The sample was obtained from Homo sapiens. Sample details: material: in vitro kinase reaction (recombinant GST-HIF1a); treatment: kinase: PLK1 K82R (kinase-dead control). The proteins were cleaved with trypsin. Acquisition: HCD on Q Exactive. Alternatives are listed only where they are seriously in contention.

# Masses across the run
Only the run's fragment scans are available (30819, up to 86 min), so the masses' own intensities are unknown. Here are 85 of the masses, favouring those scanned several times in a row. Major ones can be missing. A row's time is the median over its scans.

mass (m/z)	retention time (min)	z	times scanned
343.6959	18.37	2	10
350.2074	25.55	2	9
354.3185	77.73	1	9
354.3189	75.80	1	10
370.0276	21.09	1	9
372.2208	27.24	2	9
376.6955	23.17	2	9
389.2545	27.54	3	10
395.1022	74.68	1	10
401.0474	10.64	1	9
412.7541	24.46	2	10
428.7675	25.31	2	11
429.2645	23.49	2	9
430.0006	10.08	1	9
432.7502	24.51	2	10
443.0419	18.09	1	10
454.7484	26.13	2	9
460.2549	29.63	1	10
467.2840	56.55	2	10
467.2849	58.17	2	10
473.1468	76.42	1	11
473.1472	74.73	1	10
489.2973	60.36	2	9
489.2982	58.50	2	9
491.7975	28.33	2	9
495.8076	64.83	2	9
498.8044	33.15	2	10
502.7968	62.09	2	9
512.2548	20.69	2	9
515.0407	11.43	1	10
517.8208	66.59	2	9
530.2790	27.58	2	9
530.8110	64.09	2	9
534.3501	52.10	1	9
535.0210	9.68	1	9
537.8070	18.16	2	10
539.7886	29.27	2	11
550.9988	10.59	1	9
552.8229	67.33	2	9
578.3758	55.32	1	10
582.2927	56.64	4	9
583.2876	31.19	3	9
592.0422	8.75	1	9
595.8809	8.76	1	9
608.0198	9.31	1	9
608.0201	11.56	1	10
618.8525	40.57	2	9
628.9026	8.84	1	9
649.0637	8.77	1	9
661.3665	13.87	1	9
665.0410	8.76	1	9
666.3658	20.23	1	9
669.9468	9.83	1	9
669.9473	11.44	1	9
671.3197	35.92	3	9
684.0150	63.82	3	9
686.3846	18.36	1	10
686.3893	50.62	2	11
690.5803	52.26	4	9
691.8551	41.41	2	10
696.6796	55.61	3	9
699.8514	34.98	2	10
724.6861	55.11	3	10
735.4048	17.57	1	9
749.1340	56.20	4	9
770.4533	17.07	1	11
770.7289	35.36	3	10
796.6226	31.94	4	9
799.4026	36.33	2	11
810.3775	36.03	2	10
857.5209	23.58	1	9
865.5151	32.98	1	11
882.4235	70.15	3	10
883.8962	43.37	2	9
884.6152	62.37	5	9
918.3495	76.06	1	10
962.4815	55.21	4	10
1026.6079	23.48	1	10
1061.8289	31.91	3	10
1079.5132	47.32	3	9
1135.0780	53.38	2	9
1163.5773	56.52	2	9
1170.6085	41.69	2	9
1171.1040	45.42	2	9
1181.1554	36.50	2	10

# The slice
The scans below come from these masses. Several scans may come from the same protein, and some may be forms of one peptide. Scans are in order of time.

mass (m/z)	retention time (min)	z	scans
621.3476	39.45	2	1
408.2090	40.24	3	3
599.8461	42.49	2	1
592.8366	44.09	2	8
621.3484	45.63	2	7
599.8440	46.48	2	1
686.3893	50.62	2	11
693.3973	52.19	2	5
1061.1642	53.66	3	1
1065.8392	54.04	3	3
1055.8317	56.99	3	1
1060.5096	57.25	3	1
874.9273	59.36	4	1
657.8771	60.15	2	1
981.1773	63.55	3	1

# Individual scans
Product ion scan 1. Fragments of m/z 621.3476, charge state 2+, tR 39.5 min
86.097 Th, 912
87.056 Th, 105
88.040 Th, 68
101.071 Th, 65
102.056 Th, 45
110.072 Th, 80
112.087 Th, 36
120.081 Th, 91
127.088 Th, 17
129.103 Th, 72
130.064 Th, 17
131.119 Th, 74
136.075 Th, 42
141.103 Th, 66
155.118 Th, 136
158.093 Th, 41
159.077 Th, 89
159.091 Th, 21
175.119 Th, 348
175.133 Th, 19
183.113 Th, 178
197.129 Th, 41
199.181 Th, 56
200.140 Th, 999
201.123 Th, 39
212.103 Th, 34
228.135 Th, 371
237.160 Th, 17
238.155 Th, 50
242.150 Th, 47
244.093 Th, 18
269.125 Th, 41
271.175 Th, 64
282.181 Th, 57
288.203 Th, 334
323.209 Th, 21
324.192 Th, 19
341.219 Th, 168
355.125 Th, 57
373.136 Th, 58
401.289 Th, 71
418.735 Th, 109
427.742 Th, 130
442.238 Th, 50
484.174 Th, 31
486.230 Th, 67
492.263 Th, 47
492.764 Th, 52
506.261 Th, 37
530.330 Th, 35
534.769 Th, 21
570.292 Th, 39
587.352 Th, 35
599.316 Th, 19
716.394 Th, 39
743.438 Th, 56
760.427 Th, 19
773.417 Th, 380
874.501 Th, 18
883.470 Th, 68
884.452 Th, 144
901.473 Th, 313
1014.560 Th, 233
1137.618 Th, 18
Candidates, best first:
1) NLLQGEE[Carbamidomethyl]LLR (0.40)
2) NLLQGE[Carbamidomethyl]ELLR (0.35)
3) anything else (0.25)
Too few site-determining ions to place the modification firmly.
Protein: Hypoxia-inducible factor 1-alpha (HIF1A, Q16665), if the peptide is right
Peak assignments for the first candidate:
- imm(L/I), 86.097
- a1, 87.056
- imm(Q), 101.071
- imm(E), 102.056
- imm(R-NH3), 112.087
- y1-NH3, 158.093
- y1, 175.119
- a2, 200.140
- b2, 228.135
- int LQ, 242.150
- y2-NH3, 271.175
- y2, 288.203
- b3-H2O, 323.209
- b3-NH3, 324.192
- b3, 341.219
- int GEE[Carbamidomethyl]-H2O, 355.125
- int GEE[Carbamidomethyl], 373.136
- y3, 401.289
- y7-H2O^2, 442.238
- y4, 587.352
- y5, 716.394
- y6, 773.417
- y7-H2O, 883.470
- y7-NH3, 884.452
- y7, 901.473
- y8, 1014.560

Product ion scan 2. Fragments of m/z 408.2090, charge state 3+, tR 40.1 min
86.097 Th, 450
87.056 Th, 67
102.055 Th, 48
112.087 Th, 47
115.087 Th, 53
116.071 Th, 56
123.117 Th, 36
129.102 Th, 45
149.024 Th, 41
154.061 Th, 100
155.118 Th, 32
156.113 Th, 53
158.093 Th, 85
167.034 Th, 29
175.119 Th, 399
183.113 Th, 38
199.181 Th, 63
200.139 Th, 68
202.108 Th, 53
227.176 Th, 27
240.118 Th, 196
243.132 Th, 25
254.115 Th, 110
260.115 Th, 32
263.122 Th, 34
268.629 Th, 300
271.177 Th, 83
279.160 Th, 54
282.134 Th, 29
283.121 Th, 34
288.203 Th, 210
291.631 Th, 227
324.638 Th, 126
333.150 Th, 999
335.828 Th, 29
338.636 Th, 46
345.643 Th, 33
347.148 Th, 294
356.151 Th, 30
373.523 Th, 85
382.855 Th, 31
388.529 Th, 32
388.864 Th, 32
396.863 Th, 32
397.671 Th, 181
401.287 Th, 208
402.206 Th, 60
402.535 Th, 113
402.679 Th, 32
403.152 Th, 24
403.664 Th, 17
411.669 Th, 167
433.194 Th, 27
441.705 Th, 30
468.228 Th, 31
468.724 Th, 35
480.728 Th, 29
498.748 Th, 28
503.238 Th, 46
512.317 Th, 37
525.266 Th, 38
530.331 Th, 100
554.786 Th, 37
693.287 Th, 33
Candidates, best first:
1) NLLQGEELLR, carrying a calcium ion in place of two protons (+37.947 Da) at an undetermined site (0.90)
Protein: Hypoxia-inducible factor 1-alpha (HIF1A, Q16665)
Peak assignments:
- imm(L/I), 86.097
- a1, 87.056
- imm(E), 102.055
- imm(R-NH3), 112.087
- y1-NH3, 158.093
- y1, 175.119
- a2, 200.139
- y2-NH3, 271.177
- y2, 288.203
- y3, 401.287
- prec-H2O^3, 402.206
- prec-NH3^3, 402.535
- y7-NH3^2, 433.194
- y7^2, 441.705
- y4-H2O, 512.317
- y4, 530.331
- y9^2, 554.786
- b6, 693.287

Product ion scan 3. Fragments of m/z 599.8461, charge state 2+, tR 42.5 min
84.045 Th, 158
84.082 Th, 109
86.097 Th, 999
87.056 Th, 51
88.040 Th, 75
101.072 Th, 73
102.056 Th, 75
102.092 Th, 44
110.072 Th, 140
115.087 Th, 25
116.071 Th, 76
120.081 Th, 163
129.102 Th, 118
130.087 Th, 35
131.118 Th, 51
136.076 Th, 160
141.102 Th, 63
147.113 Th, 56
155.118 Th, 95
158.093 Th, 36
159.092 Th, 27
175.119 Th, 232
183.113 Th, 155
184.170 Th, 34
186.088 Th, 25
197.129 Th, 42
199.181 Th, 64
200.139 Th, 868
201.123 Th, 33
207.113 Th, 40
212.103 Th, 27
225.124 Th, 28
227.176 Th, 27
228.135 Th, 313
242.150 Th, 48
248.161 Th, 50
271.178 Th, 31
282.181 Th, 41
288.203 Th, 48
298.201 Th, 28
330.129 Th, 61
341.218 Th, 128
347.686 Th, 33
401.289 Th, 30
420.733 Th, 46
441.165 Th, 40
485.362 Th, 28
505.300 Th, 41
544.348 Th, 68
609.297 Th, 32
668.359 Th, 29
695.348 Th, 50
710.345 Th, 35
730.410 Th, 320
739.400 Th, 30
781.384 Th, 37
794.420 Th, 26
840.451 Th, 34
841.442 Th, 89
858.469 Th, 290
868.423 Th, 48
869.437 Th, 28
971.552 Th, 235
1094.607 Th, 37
Relative to scan 2, this peptide measures about 23.93 Da lighter. Recurring here: scan 2's y1, y2 and y3.
Candidates, best first:
1) NLLQGEE[Methyl]LLR (0.85)
2) anything else (0.15)
Protein: Hypoxia-inducible factor 1-alpha (HIF1A, Q16665)
Peak assignments:
- imm(E-H2O), 84.045
- imm(L/I), 86.097
- a1, 87.056
- imm(Q), 101.072
- imm(E), 102.056
- y1-NH3, 158.093
- y1, 175.119
- int QG, 186.088
- int LL-CO, 199.181
- a2, 200.139
- int LL, 227.176
- b2, 228.135
- int LQ, 242.150
- y2-NH3, 271.178
- y2, 288.203
- int GEE[Methyl], 330.129
- b3, 341.218
- y3, 401.289
- y7-H2O^2, 420.733
- y4, 544.348
- y6, 730.410
- y7-H2O, 840.451
- y7-NH3, 841.442
- y7, 858.469
- y8, 971.552

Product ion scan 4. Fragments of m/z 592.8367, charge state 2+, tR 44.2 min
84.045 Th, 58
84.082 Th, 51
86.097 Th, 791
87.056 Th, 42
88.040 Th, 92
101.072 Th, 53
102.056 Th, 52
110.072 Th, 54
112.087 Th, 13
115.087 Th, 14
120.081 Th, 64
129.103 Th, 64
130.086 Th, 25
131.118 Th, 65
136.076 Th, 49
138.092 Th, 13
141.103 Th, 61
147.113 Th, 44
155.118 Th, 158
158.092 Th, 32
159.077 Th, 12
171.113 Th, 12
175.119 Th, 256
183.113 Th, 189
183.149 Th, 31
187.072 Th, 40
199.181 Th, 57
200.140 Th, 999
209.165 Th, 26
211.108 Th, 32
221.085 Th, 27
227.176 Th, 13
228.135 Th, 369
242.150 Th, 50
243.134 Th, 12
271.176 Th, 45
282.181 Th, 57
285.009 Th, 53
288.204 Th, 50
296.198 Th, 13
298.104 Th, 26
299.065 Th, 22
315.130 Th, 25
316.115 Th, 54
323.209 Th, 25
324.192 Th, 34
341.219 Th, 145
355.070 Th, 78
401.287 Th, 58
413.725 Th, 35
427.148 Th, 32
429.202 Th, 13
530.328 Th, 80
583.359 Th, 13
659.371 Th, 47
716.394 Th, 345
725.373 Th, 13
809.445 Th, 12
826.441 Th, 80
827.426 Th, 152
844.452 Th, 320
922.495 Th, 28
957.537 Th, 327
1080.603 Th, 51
Against scan 3, this peptide measures about 14.02 Da lighter. Recurring here: scan 3's b2, b3, y1, y2 and y3. Shifted by that mass: that scan's y4 to 530.328, y6 to 716.394, y7 to 844.452, y8 to 957.537.
Candidates, best first:
1) NLLQGEELLR (0.99)
Protein: Hypoxia-inducible factor 1-alpha (HIF1A, Q16665)
Peak assignments:
- imm(E-H2O), 84.045
- imm(L/I), 86.097
- a1, 87.056
- imm(Q), 101.072
- imm(E), 102.056
- imm(R-NH3), 112.087
- y1-NH3, 158.092
- int GE-CO, 159.077
- y1, 175.119
- int GE, 187.072
- int LL-CO, 199.181
- a2, 200.140
- b2-NH3, 211.108
- int LL, 227.176
- b2, 228.135
- int LQ, 242.150
- int EL, 243.134
- y2-NH3, 271.176
- y2, 288.204
- int GEE-H2O, 298.104
- int QGE, 315.130
- int GEE, 316.115
- b3-H2O, 323.209
- b3-NH3, 324.192
- b3, 341.219
- y3, 401.287
- y7-H2O^2, 413.725
- int GEEL, 429.202
- y4, 530.328
- y5, 659.371
- y6, 716.394
- y7-H2O, 826.441
- y7-NH3, 827.426
- y7, 844.452
- y8, 957.537

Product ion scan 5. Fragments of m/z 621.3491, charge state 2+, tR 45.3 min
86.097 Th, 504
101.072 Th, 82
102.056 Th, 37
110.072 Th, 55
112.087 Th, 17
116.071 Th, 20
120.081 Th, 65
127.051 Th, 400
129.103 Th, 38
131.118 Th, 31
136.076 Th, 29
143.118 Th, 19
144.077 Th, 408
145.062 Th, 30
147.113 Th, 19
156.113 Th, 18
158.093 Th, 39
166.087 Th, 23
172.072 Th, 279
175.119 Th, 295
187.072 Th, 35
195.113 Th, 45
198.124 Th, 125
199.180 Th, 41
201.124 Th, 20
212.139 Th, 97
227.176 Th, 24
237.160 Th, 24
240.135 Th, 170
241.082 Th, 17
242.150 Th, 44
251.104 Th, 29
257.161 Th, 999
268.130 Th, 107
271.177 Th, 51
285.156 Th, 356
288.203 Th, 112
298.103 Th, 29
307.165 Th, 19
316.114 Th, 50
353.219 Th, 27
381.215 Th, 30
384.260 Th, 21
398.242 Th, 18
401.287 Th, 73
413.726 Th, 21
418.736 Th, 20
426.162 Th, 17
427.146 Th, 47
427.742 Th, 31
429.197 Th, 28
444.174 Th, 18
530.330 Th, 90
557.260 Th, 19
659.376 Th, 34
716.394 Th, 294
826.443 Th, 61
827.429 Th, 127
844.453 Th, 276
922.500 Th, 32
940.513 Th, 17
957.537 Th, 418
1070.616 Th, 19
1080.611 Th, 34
Compared with scan 4, the neutral mass is about 57.02 Da heavier. Recurring here: scan 4's y1, y2, y3, y4, y5, y6, y7 and y8. Shifted by that mass: scan 4's b2 to 285.156, b3 to 398.242.
Candidates, best first:
1) [Carbamidomethyl]-NLLQGEELLR (0.85)
2) anything else (0.15)
Protein: Hypoxia-inducible factor 1-alpha (HIF1A, Q16665)
Peak assignments:
- imm(L/I), 86.097
- imm(Q), 101.072
- imm(E), 102.056
- imm(R-NH3), 112.087
- a1, 144.077
- y1-NH3, 158.093
- b1, 172.072
- y1, 175.119
- int GE, 187.072
- int LL-CO, 199.180
- int LL, 227.176
- int LQ, 242.150
- a2, 257.161
- b2-NH3, 268.130
- y2-NH3, 271.177
- b2, 285.156
- y2, 288.203
- int GEE-H2O, 298.103
- int GEE, 316.114
- b3-NH3, 381.215
- y3-NH3, 384.260
- b3, 398.242
- y3, 401.287
- y7-H2O^2, 413.726
- int GEEL, 429.197
- int QGEE, 444.174
- y4, 530.330
- y5, 659.376
- y6, 716.394
- y7-H2O, 826.443
- y7-NH3, 827.429
- y7, 844.453
- y8-NH3, 940.513
- y8, 957.537
- y9, 1070.616

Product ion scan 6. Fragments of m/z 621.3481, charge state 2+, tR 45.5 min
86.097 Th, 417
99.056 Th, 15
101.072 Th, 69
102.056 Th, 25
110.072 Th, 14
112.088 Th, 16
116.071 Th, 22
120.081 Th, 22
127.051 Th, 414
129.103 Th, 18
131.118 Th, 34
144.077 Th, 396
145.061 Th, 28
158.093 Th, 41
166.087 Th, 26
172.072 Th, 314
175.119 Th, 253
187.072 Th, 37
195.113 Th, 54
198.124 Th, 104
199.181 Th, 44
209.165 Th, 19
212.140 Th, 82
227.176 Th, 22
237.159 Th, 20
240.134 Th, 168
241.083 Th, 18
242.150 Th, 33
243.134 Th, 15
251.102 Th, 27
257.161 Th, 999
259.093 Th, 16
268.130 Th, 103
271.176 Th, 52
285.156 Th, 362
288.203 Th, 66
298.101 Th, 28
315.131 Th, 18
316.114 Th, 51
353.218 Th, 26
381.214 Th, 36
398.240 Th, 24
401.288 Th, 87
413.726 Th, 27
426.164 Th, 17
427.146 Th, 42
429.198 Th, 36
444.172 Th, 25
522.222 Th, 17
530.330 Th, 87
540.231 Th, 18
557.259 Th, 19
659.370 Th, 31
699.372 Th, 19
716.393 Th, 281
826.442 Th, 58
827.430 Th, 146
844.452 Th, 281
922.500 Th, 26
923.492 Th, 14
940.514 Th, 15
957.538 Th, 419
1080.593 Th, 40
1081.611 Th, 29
The same precursor as scan 5 and at about the same time. The peaks in common include scan 5's y1, y2, y3, y4, y5, y6, y7 and y8.
Candidates, best first:
1) [Carbamidomethyl]-NLLQGEELLR (0.85)
2) anything else (0.15)
Protein: Hypoxia-inducible factor 1-alpha (HIF1A, Q16665)
Peak assignments:
- imm(L/I), 86.097
- imm(Q), 101.072
- imm(E), 102.056
- imm(R-NH3), 112.088
- a1, 144.077
- y1-NH3, 158.093
- b1, 172.072
- y1, 175.119
- int GE, 187.072
- int LL-CO, 199.181
- int LL, 227.176
- int EE-H2O, 241.083
- int LQ, 242.150
- int EL, 243.134
- a2, 257.161
- int EE, 259.093
- b2-NH3, 268.130
- y2-NH3, 271.176
- b2, 285.156
- y2, 288.203
- int GEE-H2O, 298.101
- int QGE, 315.131
- int GEE, 316.114
- b3-NH3, 381.214
- b3, 398.240
- y3, 401.288
- y7-H2O^2, 413.726
- int GEEL, 429.198
- int QGEE, 444.172
- y4, 530.330
- y5, 659.370
- y6-NH3, 699.372
- y6, 716.393
- y7-H2O, 826.442
- y7-NH3, 827.430
- y7, 844.452
- y8-NH3, 940.514
- y8, 957.538

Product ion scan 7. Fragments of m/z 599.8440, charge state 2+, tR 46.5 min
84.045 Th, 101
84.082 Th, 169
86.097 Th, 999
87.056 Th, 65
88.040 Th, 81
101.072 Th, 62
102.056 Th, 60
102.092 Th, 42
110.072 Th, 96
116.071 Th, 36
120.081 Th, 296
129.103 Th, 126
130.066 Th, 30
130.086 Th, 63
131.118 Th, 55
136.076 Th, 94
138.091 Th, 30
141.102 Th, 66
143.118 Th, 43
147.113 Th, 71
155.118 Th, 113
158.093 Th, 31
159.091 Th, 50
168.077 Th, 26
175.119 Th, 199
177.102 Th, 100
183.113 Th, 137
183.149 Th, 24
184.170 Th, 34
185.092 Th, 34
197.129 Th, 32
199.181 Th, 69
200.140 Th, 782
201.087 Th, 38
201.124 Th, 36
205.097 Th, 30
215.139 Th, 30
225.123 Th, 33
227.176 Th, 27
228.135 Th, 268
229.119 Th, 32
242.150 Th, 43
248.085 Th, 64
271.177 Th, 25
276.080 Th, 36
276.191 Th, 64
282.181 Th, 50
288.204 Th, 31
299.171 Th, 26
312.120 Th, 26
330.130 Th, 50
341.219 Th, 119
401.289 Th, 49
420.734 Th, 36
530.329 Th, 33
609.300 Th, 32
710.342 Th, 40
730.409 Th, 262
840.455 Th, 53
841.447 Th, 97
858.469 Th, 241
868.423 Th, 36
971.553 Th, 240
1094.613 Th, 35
The same precursor as scan 3, but 4 min later. A modification may sit on another residue here, which would move the fragments between the two sites. Recurring here: that scan's b2, b3, y1, y2, y3, y6, y7 and y8.
Candidates, best first:
1) NLLQGE[Methyl]ELLR (0.80)
2) NLLQGEE[Methyl]LLR (0.05)
Too few site-determining ions to place the modification firmly.
Protein: Hypoxia-inducible factor 1-alpha (HIF1A, Q16665)
Peak assignments for the first candidate:
- imm(E-H2O), 84.045
- imm(L/I), 86.097
- a1, 87.056
- imm(Q), 101.072
- imm(E), 102.056
- y1-NH3, 158.093
- y1, 175.119
- int LL-CO, 199.181
- a2, 200.140
- int GE[Methyl], 201.087
- int LL, 227.176
- b2, 228.135
- int LQ, 242.150
- y2-NH3, 271.177
- y2, 288.204
- int LQG, 299.171
- int GE[Methyl]E-H2O, 312.120
- int GE[Methyl]E, 330.130
- b3, 341.219
- y3, 401.289
- y7-H2O^2, 420.734
- y4, 530.329
- y6, 730.409
- y7-H2O, 840.455
- y7-NH3, 841.447
- y7, 858.469
- y8, 971.553

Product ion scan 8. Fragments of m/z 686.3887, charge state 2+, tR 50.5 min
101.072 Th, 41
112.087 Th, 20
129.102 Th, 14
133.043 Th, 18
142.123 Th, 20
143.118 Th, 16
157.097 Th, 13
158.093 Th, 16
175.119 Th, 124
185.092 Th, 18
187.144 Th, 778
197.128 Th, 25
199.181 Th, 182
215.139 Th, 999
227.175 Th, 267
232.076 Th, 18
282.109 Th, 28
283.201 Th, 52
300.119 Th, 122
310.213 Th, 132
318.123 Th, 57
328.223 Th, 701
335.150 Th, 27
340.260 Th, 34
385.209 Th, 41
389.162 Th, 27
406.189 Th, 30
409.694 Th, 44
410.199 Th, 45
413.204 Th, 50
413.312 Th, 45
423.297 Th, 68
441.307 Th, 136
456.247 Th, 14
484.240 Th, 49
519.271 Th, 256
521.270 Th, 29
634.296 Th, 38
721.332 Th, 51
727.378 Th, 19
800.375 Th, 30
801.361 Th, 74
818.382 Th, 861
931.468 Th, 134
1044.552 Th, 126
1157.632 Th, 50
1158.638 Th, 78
Candidates, best first:
1) TIILIPSDLAC[Carbamidomethyl]R (0.99)
Protein: Hypoxia-inducible factor 1-alpha (HIF1A, Q16665)
Peak assignments:
- imm(R-NH3), 112.087
- imm(C(cam)), 133.043
- int PS-CO, 157.097
- y1-NH3, 158.093
- y1, 175.119
- int PS, 185.092
- a2, 187.144
- b2-H2O, 197.128
- int II-CO, 199.181
- b2, 215.139
- int II, 227.175
- int AC[Carbamidomethyl], 232.076
- int PSD-H2O, 282.109
- int PSD, 300.119
- b3-H2O, 310.213
- y2-NH3, 318.123
- b3, 328.223
- y2, 335.150
- int IIL, 340.260
- y3-NH3, 389.162
- y3, 406.189
- y7^2, 409.694
- y7^2 isotope, 410.199
- int IPSD, 413.204
- a4, 413.312
- b4-H2O, 423.297
- b4, 441.307
- int PSDLA, 484.240
- y4, 519.271
- y5, 634.296
- y6, 721.332
- y7-H2O, 800.375
- y7-NH3, 801.361
- y7, 818.382
- y8, 931.468
- y9, 1044.552
- y10, 1157.632

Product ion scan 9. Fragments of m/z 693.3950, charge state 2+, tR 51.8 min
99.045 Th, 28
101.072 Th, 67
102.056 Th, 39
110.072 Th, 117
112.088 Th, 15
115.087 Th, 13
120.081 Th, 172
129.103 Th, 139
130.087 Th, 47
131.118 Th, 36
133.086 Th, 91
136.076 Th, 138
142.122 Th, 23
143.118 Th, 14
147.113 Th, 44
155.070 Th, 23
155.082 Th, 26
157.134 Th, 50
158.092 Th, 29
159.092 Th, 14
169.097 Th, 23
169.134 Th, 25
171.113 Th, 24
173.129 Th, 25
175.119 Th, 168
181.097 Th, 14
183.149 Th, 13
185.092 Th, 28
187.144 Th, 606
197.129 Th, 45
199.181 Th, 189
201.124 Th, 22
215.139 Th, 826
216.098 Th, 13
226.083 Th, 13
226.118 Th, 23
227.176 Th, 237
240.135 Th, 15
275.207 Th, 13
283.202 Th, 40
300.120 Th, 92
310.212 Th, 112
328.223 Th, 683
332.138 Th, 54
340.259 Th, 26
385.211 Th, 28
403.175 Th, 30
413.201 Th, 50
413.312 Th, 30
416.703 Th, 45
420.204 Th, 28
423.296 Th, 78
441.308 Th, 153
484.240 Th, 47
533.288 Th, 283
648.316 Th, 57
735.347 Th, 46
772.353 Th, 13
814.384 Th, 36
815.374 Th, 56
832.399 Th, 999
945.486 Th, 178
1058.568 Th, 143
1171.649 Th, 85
Compared with scan 8, the neutral mass is about 14.01 Da heavier. Recurring here: that scan's b2, b3, b4 and y1. Moved by the same mass: that scan's y3 to 420.204, y4 to 533.288, y5 to 648.316, y6 to 735.347, y7 to 832.399.
Candidates, best first:
1) TIILIPSDLAC[Propionamide]R (0.75)
2) anything else (0.25)
Protein: Hypoxia-inducible factor 1-alpha (HIF1A, Q16665), if the peptide is right
Peak assignments:
- imm(R-NH3), 112.088
- y1-NH3, 158.092
- y1, 175.119
- int PS, 185.092
- a2, 187.144
- b2-H2O, 197.129
- int II-CO, 199.181
- b2, 215.139
- int II, 227.176
- int PSD, 300.120
- b3-H2O, 310.212
- b3, 328.223
- y2-NH3, 332.138
- int IIL, 340.259
- y3-NH3, 403.175
- int IPSD, 413.201
- a4, 413.312
- y7^2, 416.703
- y3, 420.204
- b4-H2O, 423.296
- b4, 441.308
- int PSDLA, 484.240
- y4, 533.288
- y5, 648.316
- y6, 735.347
- y7-H2O, 814.384
- y7-NH3, 815.374
- y7, 832.399
- y8, 945.486
- y9, 1058.568
- y10, 1171.649

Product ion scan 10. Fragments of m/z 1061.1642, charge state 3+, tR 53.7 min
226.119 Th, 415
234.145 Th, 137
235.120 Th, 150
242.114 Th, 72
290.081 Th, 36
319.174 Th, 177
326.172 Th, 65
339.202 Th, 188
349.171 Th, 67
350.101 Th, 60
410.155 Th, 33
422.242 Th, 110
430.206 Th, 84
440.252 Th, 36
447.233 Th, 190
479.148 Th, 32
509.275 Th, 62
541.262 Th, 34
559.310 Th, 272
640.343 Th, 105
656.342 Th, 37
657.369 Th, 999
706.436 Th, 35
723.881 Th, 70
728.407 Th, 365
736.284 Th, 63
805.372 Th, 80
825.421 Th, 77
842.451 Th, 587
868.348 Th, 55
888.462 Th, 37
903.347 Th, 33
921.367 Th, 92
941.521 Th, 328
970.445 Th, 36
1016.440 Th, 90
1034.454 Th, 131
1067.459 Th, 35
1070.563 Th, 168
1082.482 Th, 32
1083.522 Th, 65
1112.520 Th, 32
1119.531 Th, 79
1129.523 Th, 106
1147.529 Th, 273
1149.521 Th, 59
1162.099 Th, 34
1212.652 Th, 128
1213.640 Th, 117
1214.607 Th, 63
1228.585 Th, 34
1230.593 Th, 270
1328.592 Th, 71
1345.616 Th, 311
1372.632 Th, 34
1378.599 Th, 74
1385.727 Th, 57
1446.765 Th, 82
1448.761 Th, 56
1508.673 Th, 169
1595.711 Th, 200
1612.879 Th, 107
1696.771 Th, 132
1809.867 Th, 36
Candidates, best first:
1) LLGQSM[Oxidation]DESGLPQLTSYDC[Carbamidomethyl]EVNAPIQGSR (0.99)
Protein: Hypoxia-inducible factor 1-alpha (HIF1A, Q16665)
Peak assignments:
- int PQ, 226.119
- int C[Carbamidomethyl]E, 290.081
- y3, 319.174
- int LPQ, 339.202
- int SM[Oxidation]D, 350.101
- y4-NH3, 430.206
- int PQLT, 440.252
- y4, 447.233
- int SM[Oxidation]DE, 479.148
- y6-NH3, 640.343
- y6, 657.369
- y7, 728.407
- y8-NH3, 825.421
- y8, 842.451
- y9, 941.521
- b10-CH4SO, 970.445
- b10-H2O, 1016.440
- b10, 1034.454
- y10, 1070.563
- a11, 1119.531
- b11-H2O, 1129.523
- b11, 1147.529
- y11, 1230.593
- y12-NH3, 1328.592
- y12, 1345.616
- b13, 1372.632
- y13, 1508.673
- y14, 1595.711
- y15, 1696.771
- y16, 1809.867

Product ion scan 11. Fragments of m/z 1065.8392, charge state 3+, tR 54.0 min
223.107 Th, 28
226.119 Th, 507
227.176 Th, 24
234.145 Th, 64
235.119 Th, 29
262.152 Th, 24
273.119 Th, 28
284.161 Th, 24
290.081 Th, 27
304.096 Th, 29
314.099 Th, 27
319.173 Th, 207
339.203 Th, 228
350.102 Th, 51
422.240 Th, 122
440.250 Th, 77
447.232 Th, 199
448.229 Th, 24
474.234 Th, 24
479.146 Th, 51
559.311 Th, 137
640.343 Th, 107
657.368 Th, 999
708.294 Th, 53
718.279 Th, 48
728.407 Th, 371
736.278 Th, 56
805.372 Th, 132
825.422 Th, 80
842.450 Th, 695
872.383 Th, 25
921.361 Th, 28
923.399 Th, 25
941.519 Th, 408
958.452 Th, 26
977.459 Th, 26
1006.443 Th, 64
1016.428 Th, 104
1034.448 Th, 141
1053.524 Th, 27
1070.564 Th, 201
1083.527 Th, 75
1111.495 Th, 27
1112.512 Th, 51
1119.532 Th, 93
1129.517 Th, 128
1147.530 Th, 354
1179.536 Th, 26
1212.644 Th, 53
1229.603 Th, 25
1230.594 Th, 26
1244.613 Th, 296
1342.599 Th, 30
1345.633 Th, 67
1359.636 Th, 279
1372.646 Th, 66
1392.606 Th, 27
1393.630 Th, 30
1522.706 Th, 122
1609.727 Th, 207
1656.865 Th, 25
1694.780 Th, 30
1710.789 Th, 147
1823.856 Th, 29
Against scan 10, the neutral mass is about 14.02 Da heavier. Shared peaks include that scan's b13, y3, y4, y6, y7, y8, y9 and y10. Moved by the same mass: scan 10's y11 to 1244.613, y12 to 1359.636, y13 to 1522.706, y14 to 1609.727, y15 to 1710.789.
Candidates, best first:
1) LLGQSM[Oxidation]DESGLPQLTSYDC[Propionamide]EVNAPIQGSR (0.90)
Protein: Hypoxia-inducible factor 1-alpha (HIF1A, Q16665)
Peak assignments:
- int PQ, 226.119
- b2, 227.176
- y2, 262.152
- int GQS, 273.119
- int DC[Propionamide], 290.081
- int C[Propionamide]E, 304.096
- y3, 319.173
- int LPQ, 339.203
- int SM[Oxidation]D, 350.102
- int PQLT, 440.250
- y4, 447.232
- int SM[Oxidation]DE, 479.146
- y6-NH3, 640.343
- y6, 657.368
- y7, 728.407
- y14^2, 805.372
- y8-NH3, 825.422
- y8, 842.450
- b8-H2O, 872.383
- y9, 941.519
- b10-H2O, 1016.428
- b10, 1034.448
- y10-NH3, 1053.524
- y10, 1070.564
- b11-CH4SO, 1083.527
- a11, 1119.532
- b11-H2O, 1129.517
- b11, 1147.530
- y11, 1244.613
- y12-NH3, 1342.599
- y12, 1359.636
- b13, 1372.646
- y13, 1522.706
- y14, 1609.727
- y15, 1710.789
- y16, 1823.856

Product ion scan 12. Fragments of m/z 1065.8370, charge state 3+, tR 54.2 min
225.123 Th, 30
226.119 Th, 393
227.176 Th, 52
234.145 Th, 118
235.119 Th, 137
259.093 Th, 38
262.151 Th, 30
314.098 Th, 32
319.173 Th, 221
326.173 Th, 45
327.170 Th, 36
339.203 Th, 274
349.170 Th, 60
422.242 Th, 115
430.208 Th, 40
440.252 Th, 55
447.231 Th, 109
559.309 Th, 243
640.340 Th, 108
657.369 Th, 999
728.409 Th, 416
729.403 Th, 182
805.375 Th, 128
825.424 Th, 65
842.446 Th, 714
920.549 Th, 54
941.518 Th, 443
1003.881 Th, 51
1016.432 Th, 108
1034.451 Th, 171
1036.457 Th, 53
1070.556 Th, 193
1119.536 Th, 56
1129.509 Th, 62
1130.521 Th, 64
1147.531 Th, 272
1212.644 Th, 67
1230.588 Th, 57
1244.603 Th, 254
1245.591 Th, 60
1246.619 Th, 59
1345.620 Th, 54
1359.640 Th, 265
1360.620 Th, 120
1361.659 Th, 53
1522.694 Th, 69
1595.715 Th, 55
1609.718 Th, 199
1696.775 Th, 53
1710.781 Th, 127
Same precursor as scan 11 and at about the same time. Recurring here: scan 11's y8, y9, y10, y12, y13, y14, y14^2 and y15.
Candidates, best first:
1) LLGQSM[Oxidation]DESGLPQLTSYDC[Propionamide]EVNAPIQGSR (0.75)
2) anything else (0.25)
Protein: Hypoxia-inducible factor 1-alpha (HIF1A, Q16665), if the peptide is right
Peak assignments:
- int PQ, 226.119
- b2, 227.176
- y2, 262.151
- y3, 319.173
- int LPQ, 339.203
- y4-NH3, 430.208
- int PQLT, 440.252
- y4, 447.231
- y6-NH3, 640.340
- y6, 657.369
- y7, 728.409
- y14^2, 805.375
- y8-NH3, 825.424
- y8, 842.446
- y9, 941.518
- b10-H2O, 1016.432
- b10, 1034.451
- y10, 1070.556
- a11, 1119.536
- b11-H2O, 1129.509
- b11-NH3, 1130.521
- b11, 1147.531
- b12, 1244.603
- y12, 1359.640
- y13, 1522.694
- y14, 1609.718
- y15, 1710.781

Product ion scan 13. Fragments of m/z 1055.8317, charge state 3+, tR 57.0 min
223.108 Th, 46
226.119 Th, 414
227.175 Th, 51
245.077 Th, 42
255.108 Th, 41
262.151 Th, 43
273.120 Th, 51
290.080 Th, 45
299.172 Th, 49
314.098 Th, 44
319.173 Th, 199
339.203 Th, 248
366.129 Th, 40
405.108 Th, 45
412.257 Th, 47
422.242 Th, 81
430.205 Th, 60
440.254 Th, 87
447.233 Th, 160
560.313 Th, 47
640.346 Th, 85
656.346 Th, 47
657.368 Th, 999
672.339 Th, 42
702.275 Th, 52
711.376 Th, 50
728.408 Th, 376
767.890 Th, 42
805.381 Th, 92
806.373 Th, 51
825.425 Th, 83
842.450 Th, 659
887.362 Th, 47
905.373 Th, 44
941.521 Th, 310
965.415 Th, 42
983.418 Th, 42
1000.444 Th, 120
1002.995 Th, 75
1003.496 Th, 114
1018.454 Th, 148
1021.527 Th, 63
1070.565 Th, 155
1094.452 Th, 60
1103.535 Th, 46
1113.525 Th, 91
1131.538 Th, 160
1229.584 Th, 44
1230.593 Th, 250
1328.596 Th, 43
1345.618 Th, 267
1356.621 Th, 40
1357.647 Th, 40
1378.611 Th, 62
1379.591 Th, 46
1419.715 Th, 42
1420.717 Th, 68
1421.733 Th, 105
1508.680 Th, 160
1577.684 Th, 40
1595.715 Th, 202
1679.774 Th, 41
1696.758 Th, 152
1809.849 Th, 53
Against scan 10, this peptide measures about 16.00 Da lighter. The peaks in common include scan 10's y9, y10, y11, y12, y13, y14, y15 and y16. Moved by the same mass: that scan's b10 to 1018.454, b11 to 1131.538.
Candidates, best first:
1) LLGQSMDESGLPQLTSYDC[Carbamidomethyl]EVNAPIQGSR (0.99)
Protein: Hypoxia-inducible factor 1-alpha (HIF1A, Q16665)
Peak assignments:
- int PQ, 226.119
- b2, 227.175
- int DE, 245.077
- int GQS-H2O, 255.108
- y2, 262.151
- int GQS, 273.120
- int C[Carbamidomethyl]E, 290.080
- int LGQ, 299.172
- y3, 319.173
- int LPQ, 339.203
- int SYD, 366.129
- int DC[Carbamidomethyl]E, 405.108
- b4, 412.257
- y4-NH3, 430.205
- int PQLT, 440.254
- y4, 447.233
- y5, 560.313
- y6-NH3, 640.346
- y6, 657.368
- y7-NH3, 711.376
- y7, 728.408
- y8-NH3, 825.425
- y8, 842.450
- y9, 941.521
- b10-H2O, 1000.444
- b10, 1018.454
- y10, 1070.565
- a11, 1103.535
- b11-H2O, 1113.525
- b11, 1131.538
- y11, 1230.593
- y12-NH3, 1328.596
- y12, 1345.618
- y13, 1508.680
- y14, 1595.715
- y15, 1696.758
- y16, 1809.849

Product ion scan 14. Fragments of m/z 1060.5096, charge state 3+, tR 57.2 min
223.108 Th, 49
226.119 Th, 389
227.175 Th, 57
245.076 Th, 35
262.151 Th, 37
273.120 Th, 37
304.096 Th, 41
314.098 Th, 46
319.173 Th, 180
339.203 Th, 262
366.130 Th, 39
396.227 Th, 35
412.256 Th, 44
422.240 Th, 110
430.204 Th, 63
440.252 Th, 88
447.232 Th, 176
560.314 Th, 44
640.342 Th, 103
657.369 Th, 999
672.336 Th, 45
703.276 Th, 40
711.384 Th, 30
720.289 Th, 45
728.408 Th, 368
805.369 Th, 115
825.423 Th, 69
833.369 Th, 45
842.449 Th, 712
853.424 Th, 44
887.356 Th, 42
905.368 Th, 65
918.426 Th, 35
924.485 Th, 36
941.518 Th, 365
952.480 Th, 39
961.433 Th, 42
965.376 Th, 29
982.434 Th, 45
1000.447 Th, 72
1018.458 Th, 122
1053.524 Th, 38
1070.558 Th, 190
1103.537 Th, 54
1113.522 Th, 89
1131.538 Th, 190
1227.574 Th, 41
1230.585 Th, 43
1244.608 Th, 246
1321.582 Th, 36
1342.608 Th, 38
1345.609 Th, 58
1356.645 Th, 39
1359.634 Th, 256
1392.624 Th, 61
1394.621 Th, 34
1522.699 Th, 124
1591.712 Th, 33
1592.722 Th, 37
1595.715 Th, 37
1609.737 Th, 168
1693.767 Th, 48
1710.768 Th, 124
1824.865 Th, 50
Compared with scan 13, the neutral mass is about 14.03 Da heavier. Shared peaks include scan 13's y3, y4, y5, y6, y7, y8, y9 and y10. Moved by the same mass: scan 13's y11 to 1244.608, y12 to 1359.634, y13 to 1522.699, y14 to 1609.737, y15 to 1710.768.
Candidates, best first:
1) LLGQSMDESGLPQLTSYDC[Propionamide]EVNAPIQGSR (0.90)
Protein: Hypoxia-inducible factor 1-alpha (HIF1A, Q16665)
Peak assignments:
- int PQ, 226.119
- b2, 227.175
- int DE, 245.076
- y2, 262.151
- int GQS, 273.120
- int C[Propionamide]E, 304.096
- y3, 319.173
- int LPQ, 339.203
- int SYD, 366.130
- int GLPQ, 396.227
- b4, 412.256
- y4-NH3, 430.204
- int PQLT, 440.252
- y4, 447.232
- y5, 560.314
- y6-NH3, 640.342
- y6, 657.369
- y7-NH3, 711.384
- y7, 728.408
- y14^2, 805.369
- y8-NH3, 825.423
- y8, 842.449
- y9-NH3, 924.485
- y9, 941.518
- b9, 961.433
- b10-H2O, 1000.447
- b10, 1018.458
- y10-NH3, 1053.524
- y10, 1070.558
- a11, 1103.537
- b11-H2O, 1113.522
- b11, 1131.538
- y11-NH3, 1227.574
- y11, 1244.608
- y12-NH3, 1342.608
- b13, 1356.645
- y12, 1359.634
- y13, 1522.699
- y14-H2O, 1591.712
- y14-H2O isotope, 1592.722
- y14, 1609.737
- y15-NH3, 1693.767
- y15, 1710.768

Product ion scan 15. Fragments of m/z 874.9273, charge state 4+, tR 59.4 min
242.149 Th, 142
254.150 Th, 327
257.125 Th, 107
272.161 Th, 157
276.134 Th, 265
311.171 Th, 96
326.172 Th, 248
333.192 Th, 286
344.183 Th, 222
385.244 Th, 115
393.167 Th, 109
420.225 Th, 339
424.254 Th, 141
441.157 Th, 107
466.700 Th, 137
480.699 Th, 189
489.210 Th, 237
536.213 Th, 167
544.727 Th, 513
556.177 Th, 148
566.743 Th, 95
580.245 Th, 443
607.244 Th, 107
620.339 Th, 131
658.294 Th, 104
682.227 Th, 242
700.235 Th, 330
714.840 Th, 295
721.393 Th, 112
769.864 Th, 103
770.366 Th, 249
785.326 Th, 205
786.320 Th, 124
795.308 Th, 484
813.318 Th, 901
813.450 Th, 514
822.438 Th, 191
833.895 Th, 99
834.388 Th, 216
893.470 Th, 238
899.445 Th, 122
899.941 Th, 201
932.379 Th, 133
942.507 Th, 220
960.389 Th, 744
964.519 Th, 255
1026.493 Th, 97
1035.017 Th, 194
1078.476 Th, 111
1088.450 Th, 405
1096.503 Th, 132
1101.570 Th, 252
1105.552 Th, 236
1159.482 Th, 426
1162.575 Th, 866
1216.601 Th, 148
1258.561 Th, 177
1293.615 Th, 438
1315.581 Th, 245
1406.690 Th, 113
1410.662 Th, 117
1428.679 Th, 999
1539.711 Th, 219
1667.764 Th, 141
Candidates, best first:
1) [Carbamyl]-MEHDGSLFQAVGIGTLLQQPDDHAATTSLSWK (0.85)
2) anything else (0.15)
Protein: Hypoxia-inducible factor 1-alpha (HIF1A, Q16665)
Peak assignments:
- int LQ, 242.149
- int IGT-H2O, 254.150
- int QQ, 257.125
- int IGT, 272.161
- int FQ, 276.134
- y2, 333.192
- int IGTL, 385.244
- y3, 420.225
- b3, 441.157
- b8^2, 480.699
- b9-NH3^2, 536.213
- b9^2, 544.727
- b4, 556.177
- b10^2, 580.245
- int PDDHAA, 607.244
- y5, 620.339
- b12^2, 658.294
- b6-H2O, 682.227
- b6, 700.235
- b13^2, 714.840
- y6, 721.393
- y14-H2O^2, 769.864
- y14-NH3^2, 770.366
- a7, 785.326
- b7-H2O, 795.308
- b7, 813.318
- y7, 822.438
- y15-H2O^2, 833.895
- y15-NH3^2, 834.388
- y8, 893.470
- y16^2, 899.445
- y16^2 isotope, 899.941
- b8, 960.389
- y9, 964.519
- b29^3, 1026.493
- b19^2, 1035.017
- b9, 1088.450
- y10, 1101.570
- b10, 1159.482
- y11, 1216.601
- b11, 1258.561
- b24-H2O^2, 1293.615
- b12, 1315.581
- b13-H2O, 1410.662
- b13, 1428.679
- y14-NH3, 1539.711
- y15-NH3, 1667.764

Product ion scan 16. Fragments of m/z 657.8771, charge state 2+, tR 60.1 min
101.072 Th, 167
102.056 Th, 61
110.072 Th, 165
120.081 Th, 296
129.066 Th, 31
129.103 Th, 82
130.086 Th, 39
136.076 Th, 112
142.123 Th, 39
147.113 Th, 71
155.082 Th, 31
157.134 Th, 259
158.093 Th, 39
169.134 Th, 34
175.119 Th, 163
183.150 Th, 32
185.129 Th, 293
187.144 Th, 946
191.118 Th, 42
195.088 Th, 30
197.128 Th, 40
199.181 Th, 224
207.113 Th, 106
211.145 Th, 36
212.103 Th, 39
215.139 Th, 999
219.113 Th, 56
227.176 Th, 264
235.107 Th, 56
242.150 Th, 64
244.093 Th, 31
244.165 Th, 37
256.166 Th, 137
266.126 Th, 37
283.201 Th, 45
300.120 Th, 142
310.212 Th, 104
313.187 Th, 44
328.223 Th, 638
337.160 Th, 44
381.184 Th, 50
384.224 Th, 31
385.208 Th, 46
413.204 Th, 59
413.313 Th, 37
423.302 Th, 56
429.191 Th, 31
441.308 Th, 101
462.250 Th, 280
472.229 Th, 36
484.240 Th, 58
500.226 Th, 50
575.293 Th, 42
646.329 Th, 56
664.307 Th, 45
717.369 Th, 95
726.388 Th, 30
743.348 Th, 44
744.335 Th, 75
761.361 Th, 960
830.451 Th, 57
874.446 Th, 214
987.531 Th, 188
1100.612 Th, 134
Compared with scan 8, the neutral mass is about 57.02 Da lighter. Shared peaks include that scan's b2, b3, b4 and y1. Moved by the same mass, divided by the ion's charge: scan 8's y4 to 462.250, y6 to 664.307, y7 to 761.361, y7^2 to 381.184, y8 to 874.446.
Candidates, best first:
1) TIILIPSDLACR (0.99)
Protein: Hypoxia-inducible factor 1-alpha (HIF1A, Q16665)
Peak assignments:
- int LA-CO, 157.134
- y1-NH3, 158.093
- y1, 175.119
- int IP-CO, 183.150
- int LA, 185.129
- a2, 187.144
- b2-H2O, 197.128
- int II-CO, 199.181
- int IP, 211.145
- b2, 215.139
- int II, 227.176
- int PSD, 300.120
- b3-H2O, 310.212
- b3, 328.223
- y7^2, 381.184
- int IPSD, 413.204
- a4, 413.313
- b4, 441.308
- y4, 462.250
- int PSDLA, 484.240
- y6, 664.307
- y7-H2O, 743.348
- y7-NH3, 744.335
- y7, 761.361
- y8, 874.446
- y9, 987.531
- y10, 1100.612

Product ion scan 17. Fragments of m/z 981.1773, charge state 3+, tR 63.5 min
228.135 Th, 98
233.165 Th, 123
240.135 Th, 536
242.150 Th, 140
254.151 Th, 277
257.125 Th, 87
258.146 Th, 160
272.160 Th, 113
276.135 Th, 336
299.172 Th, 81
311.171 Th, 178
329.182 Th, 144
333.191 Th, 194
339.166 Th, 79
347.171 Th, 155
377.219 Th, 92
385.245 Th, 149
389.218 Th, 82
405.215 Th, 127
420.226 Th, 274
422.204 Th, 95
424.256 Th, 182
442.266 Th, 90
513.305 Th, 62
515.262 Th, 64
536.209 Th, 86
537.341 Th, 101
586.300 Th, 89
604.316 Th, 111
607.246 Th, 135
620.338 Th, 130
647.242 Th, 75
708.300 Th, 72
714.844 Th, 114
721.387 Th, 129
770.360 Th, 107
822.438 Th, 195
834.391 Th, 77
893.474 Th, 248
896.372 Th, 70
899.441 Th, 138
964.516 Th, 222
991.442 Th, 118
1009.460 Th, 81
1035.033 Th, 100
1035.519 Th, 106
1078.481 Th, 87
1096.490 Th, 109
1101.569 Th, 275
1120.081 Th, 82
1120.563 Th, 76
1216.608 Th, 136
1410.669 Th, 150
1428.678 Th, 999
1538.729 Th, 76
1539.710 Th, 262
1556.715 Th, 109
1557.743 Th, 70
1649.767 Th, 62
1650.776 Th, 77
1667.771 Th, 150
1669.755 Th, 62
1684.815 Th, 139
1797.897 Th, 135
Against scan 15, the neutral mass is about 555.17 Da lighter. Shared peaks include scan 15's y5, y6, y7, y8, y9, y10, y11 and y16^2. Shifted by that mass: scan 15's b7 to 258.146 (b3 here), b8 to 405.215 (b4 here), b10 to 604.316 (b6 here).
Candidates, best first:
1) GSLFQAVGIGTLLQQPDDHAATTSLSWK (0.99)
Protein: Hypoxia-inducible factor 1-alpha (HIF1A, Q16665)
Peak assignments:
- int AVG, 228.135
- b3-H2O, 240.135
- int LQ, 242.150
- int IGT-H2O, 254.151
- int QQ, 257.125
- b3, 258.146
- int IGT, 272.160
- int FQ, 276.135
- int QAV, 299.172
- int GIGT, 329.182
- y2, 333.191
- int FQA, 347.171
- a4, 377.219
- int IGTL, 385.245
- int LFQ, 389.218
- b4, 405.215
- y3, 420.226
- b5-H2O, 515.262
- int PDDHA, 536.209
- b6-H2O, 586.300
- b6, 604.316
- int PDDHAA, 607.246
- y5, 620.338
- y13^2, 714.844
- y6, 721.387
- y14-NH3^2, 770.360
- y7, 822.438
- y15-NH3^2, 834.391
- y8, 893.474
- y16^2, 899.441
- y9, 964.516
- y19^2, 1035.033
- y10, 1101.569
- y21^2, 1120.081
- y11, 1216.608
- y13-H2O, 1410.669
- y13, 1428.678
- y14-H2O, 1538.729
- y14-NH3, 1539.710
- y14, 1556.715
- y15-NH3, 1667.771
- y15, 1684.815
- y16, 1797.897

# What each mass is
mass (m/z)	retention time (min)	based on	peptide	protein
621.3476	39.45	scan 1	NLLQGEE[Carbamidomethyl]LLR (only a guess)	HIF1A, if the peptide is right
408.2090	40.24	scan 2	NLLQGEELLR plus a calcium ion in place of two protons (+37.947 Da), site not determined	HIF1A
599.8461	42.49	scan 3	NLLQGEE[Methyl]LLR	HIF1A
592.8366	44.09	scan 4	NLLQGEELLR	HIF1A
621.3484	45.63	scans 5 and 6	[Carbamidomethyl]-NLLQGEELLR	HIF1A
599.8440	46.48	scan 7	NLLQGE[Methyl]ELLR (site uncertain)	HIF1A
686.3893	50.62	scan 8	TIILIPSDLAC[Carbamidomethyl]R	HIF1A
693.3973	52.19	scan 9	TIILIPSDLAC[Propionamide]R (uncertain)	HIF1A, if the peptide is right
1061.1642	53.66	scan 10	LLGQSM[Oxidation]DESGLPQLTSYDC[Carbamidomethyl]EVNAPIQGSR	HIF1A
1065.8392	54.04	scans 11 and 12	LLGQSM[Oxidation]DESGLPQLTSYDC[Propionamide]EVNAPIQGSR	HIF1A
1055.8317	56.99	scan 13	LLGQSMDESGLPQLTSYDC[Carbamidomethyl]EVNAPIQGSR	HIF1A
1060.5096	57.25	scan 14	LLGQSMDESGLPQLTSYDC[Propionamide]EVNAPIQGSR	HIF1A
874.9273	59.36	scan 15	[Carbamyl]-MEHDGSLFQAVGIGTLLQQPDDHAATTSLSWK	HIF1A
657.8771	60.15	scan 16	TIILIPSDLACR	HIF1A
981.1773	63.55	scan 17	GSLFQAVGIGTLLQQPDDHAATTSLSWK	HIF1A

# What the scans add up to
- Scans 2, 3, 4, 5, 6, 7, 8, 10, 11, 13, 14, 15, 16 and 17: 5 peptides of Hypoxia-inducible factor 1-alpha (HIF1A, Q16665). These scans cover residues 722-753 and 770-820 of its 826 residues. Scans 1, 9 and 12 may belong here too.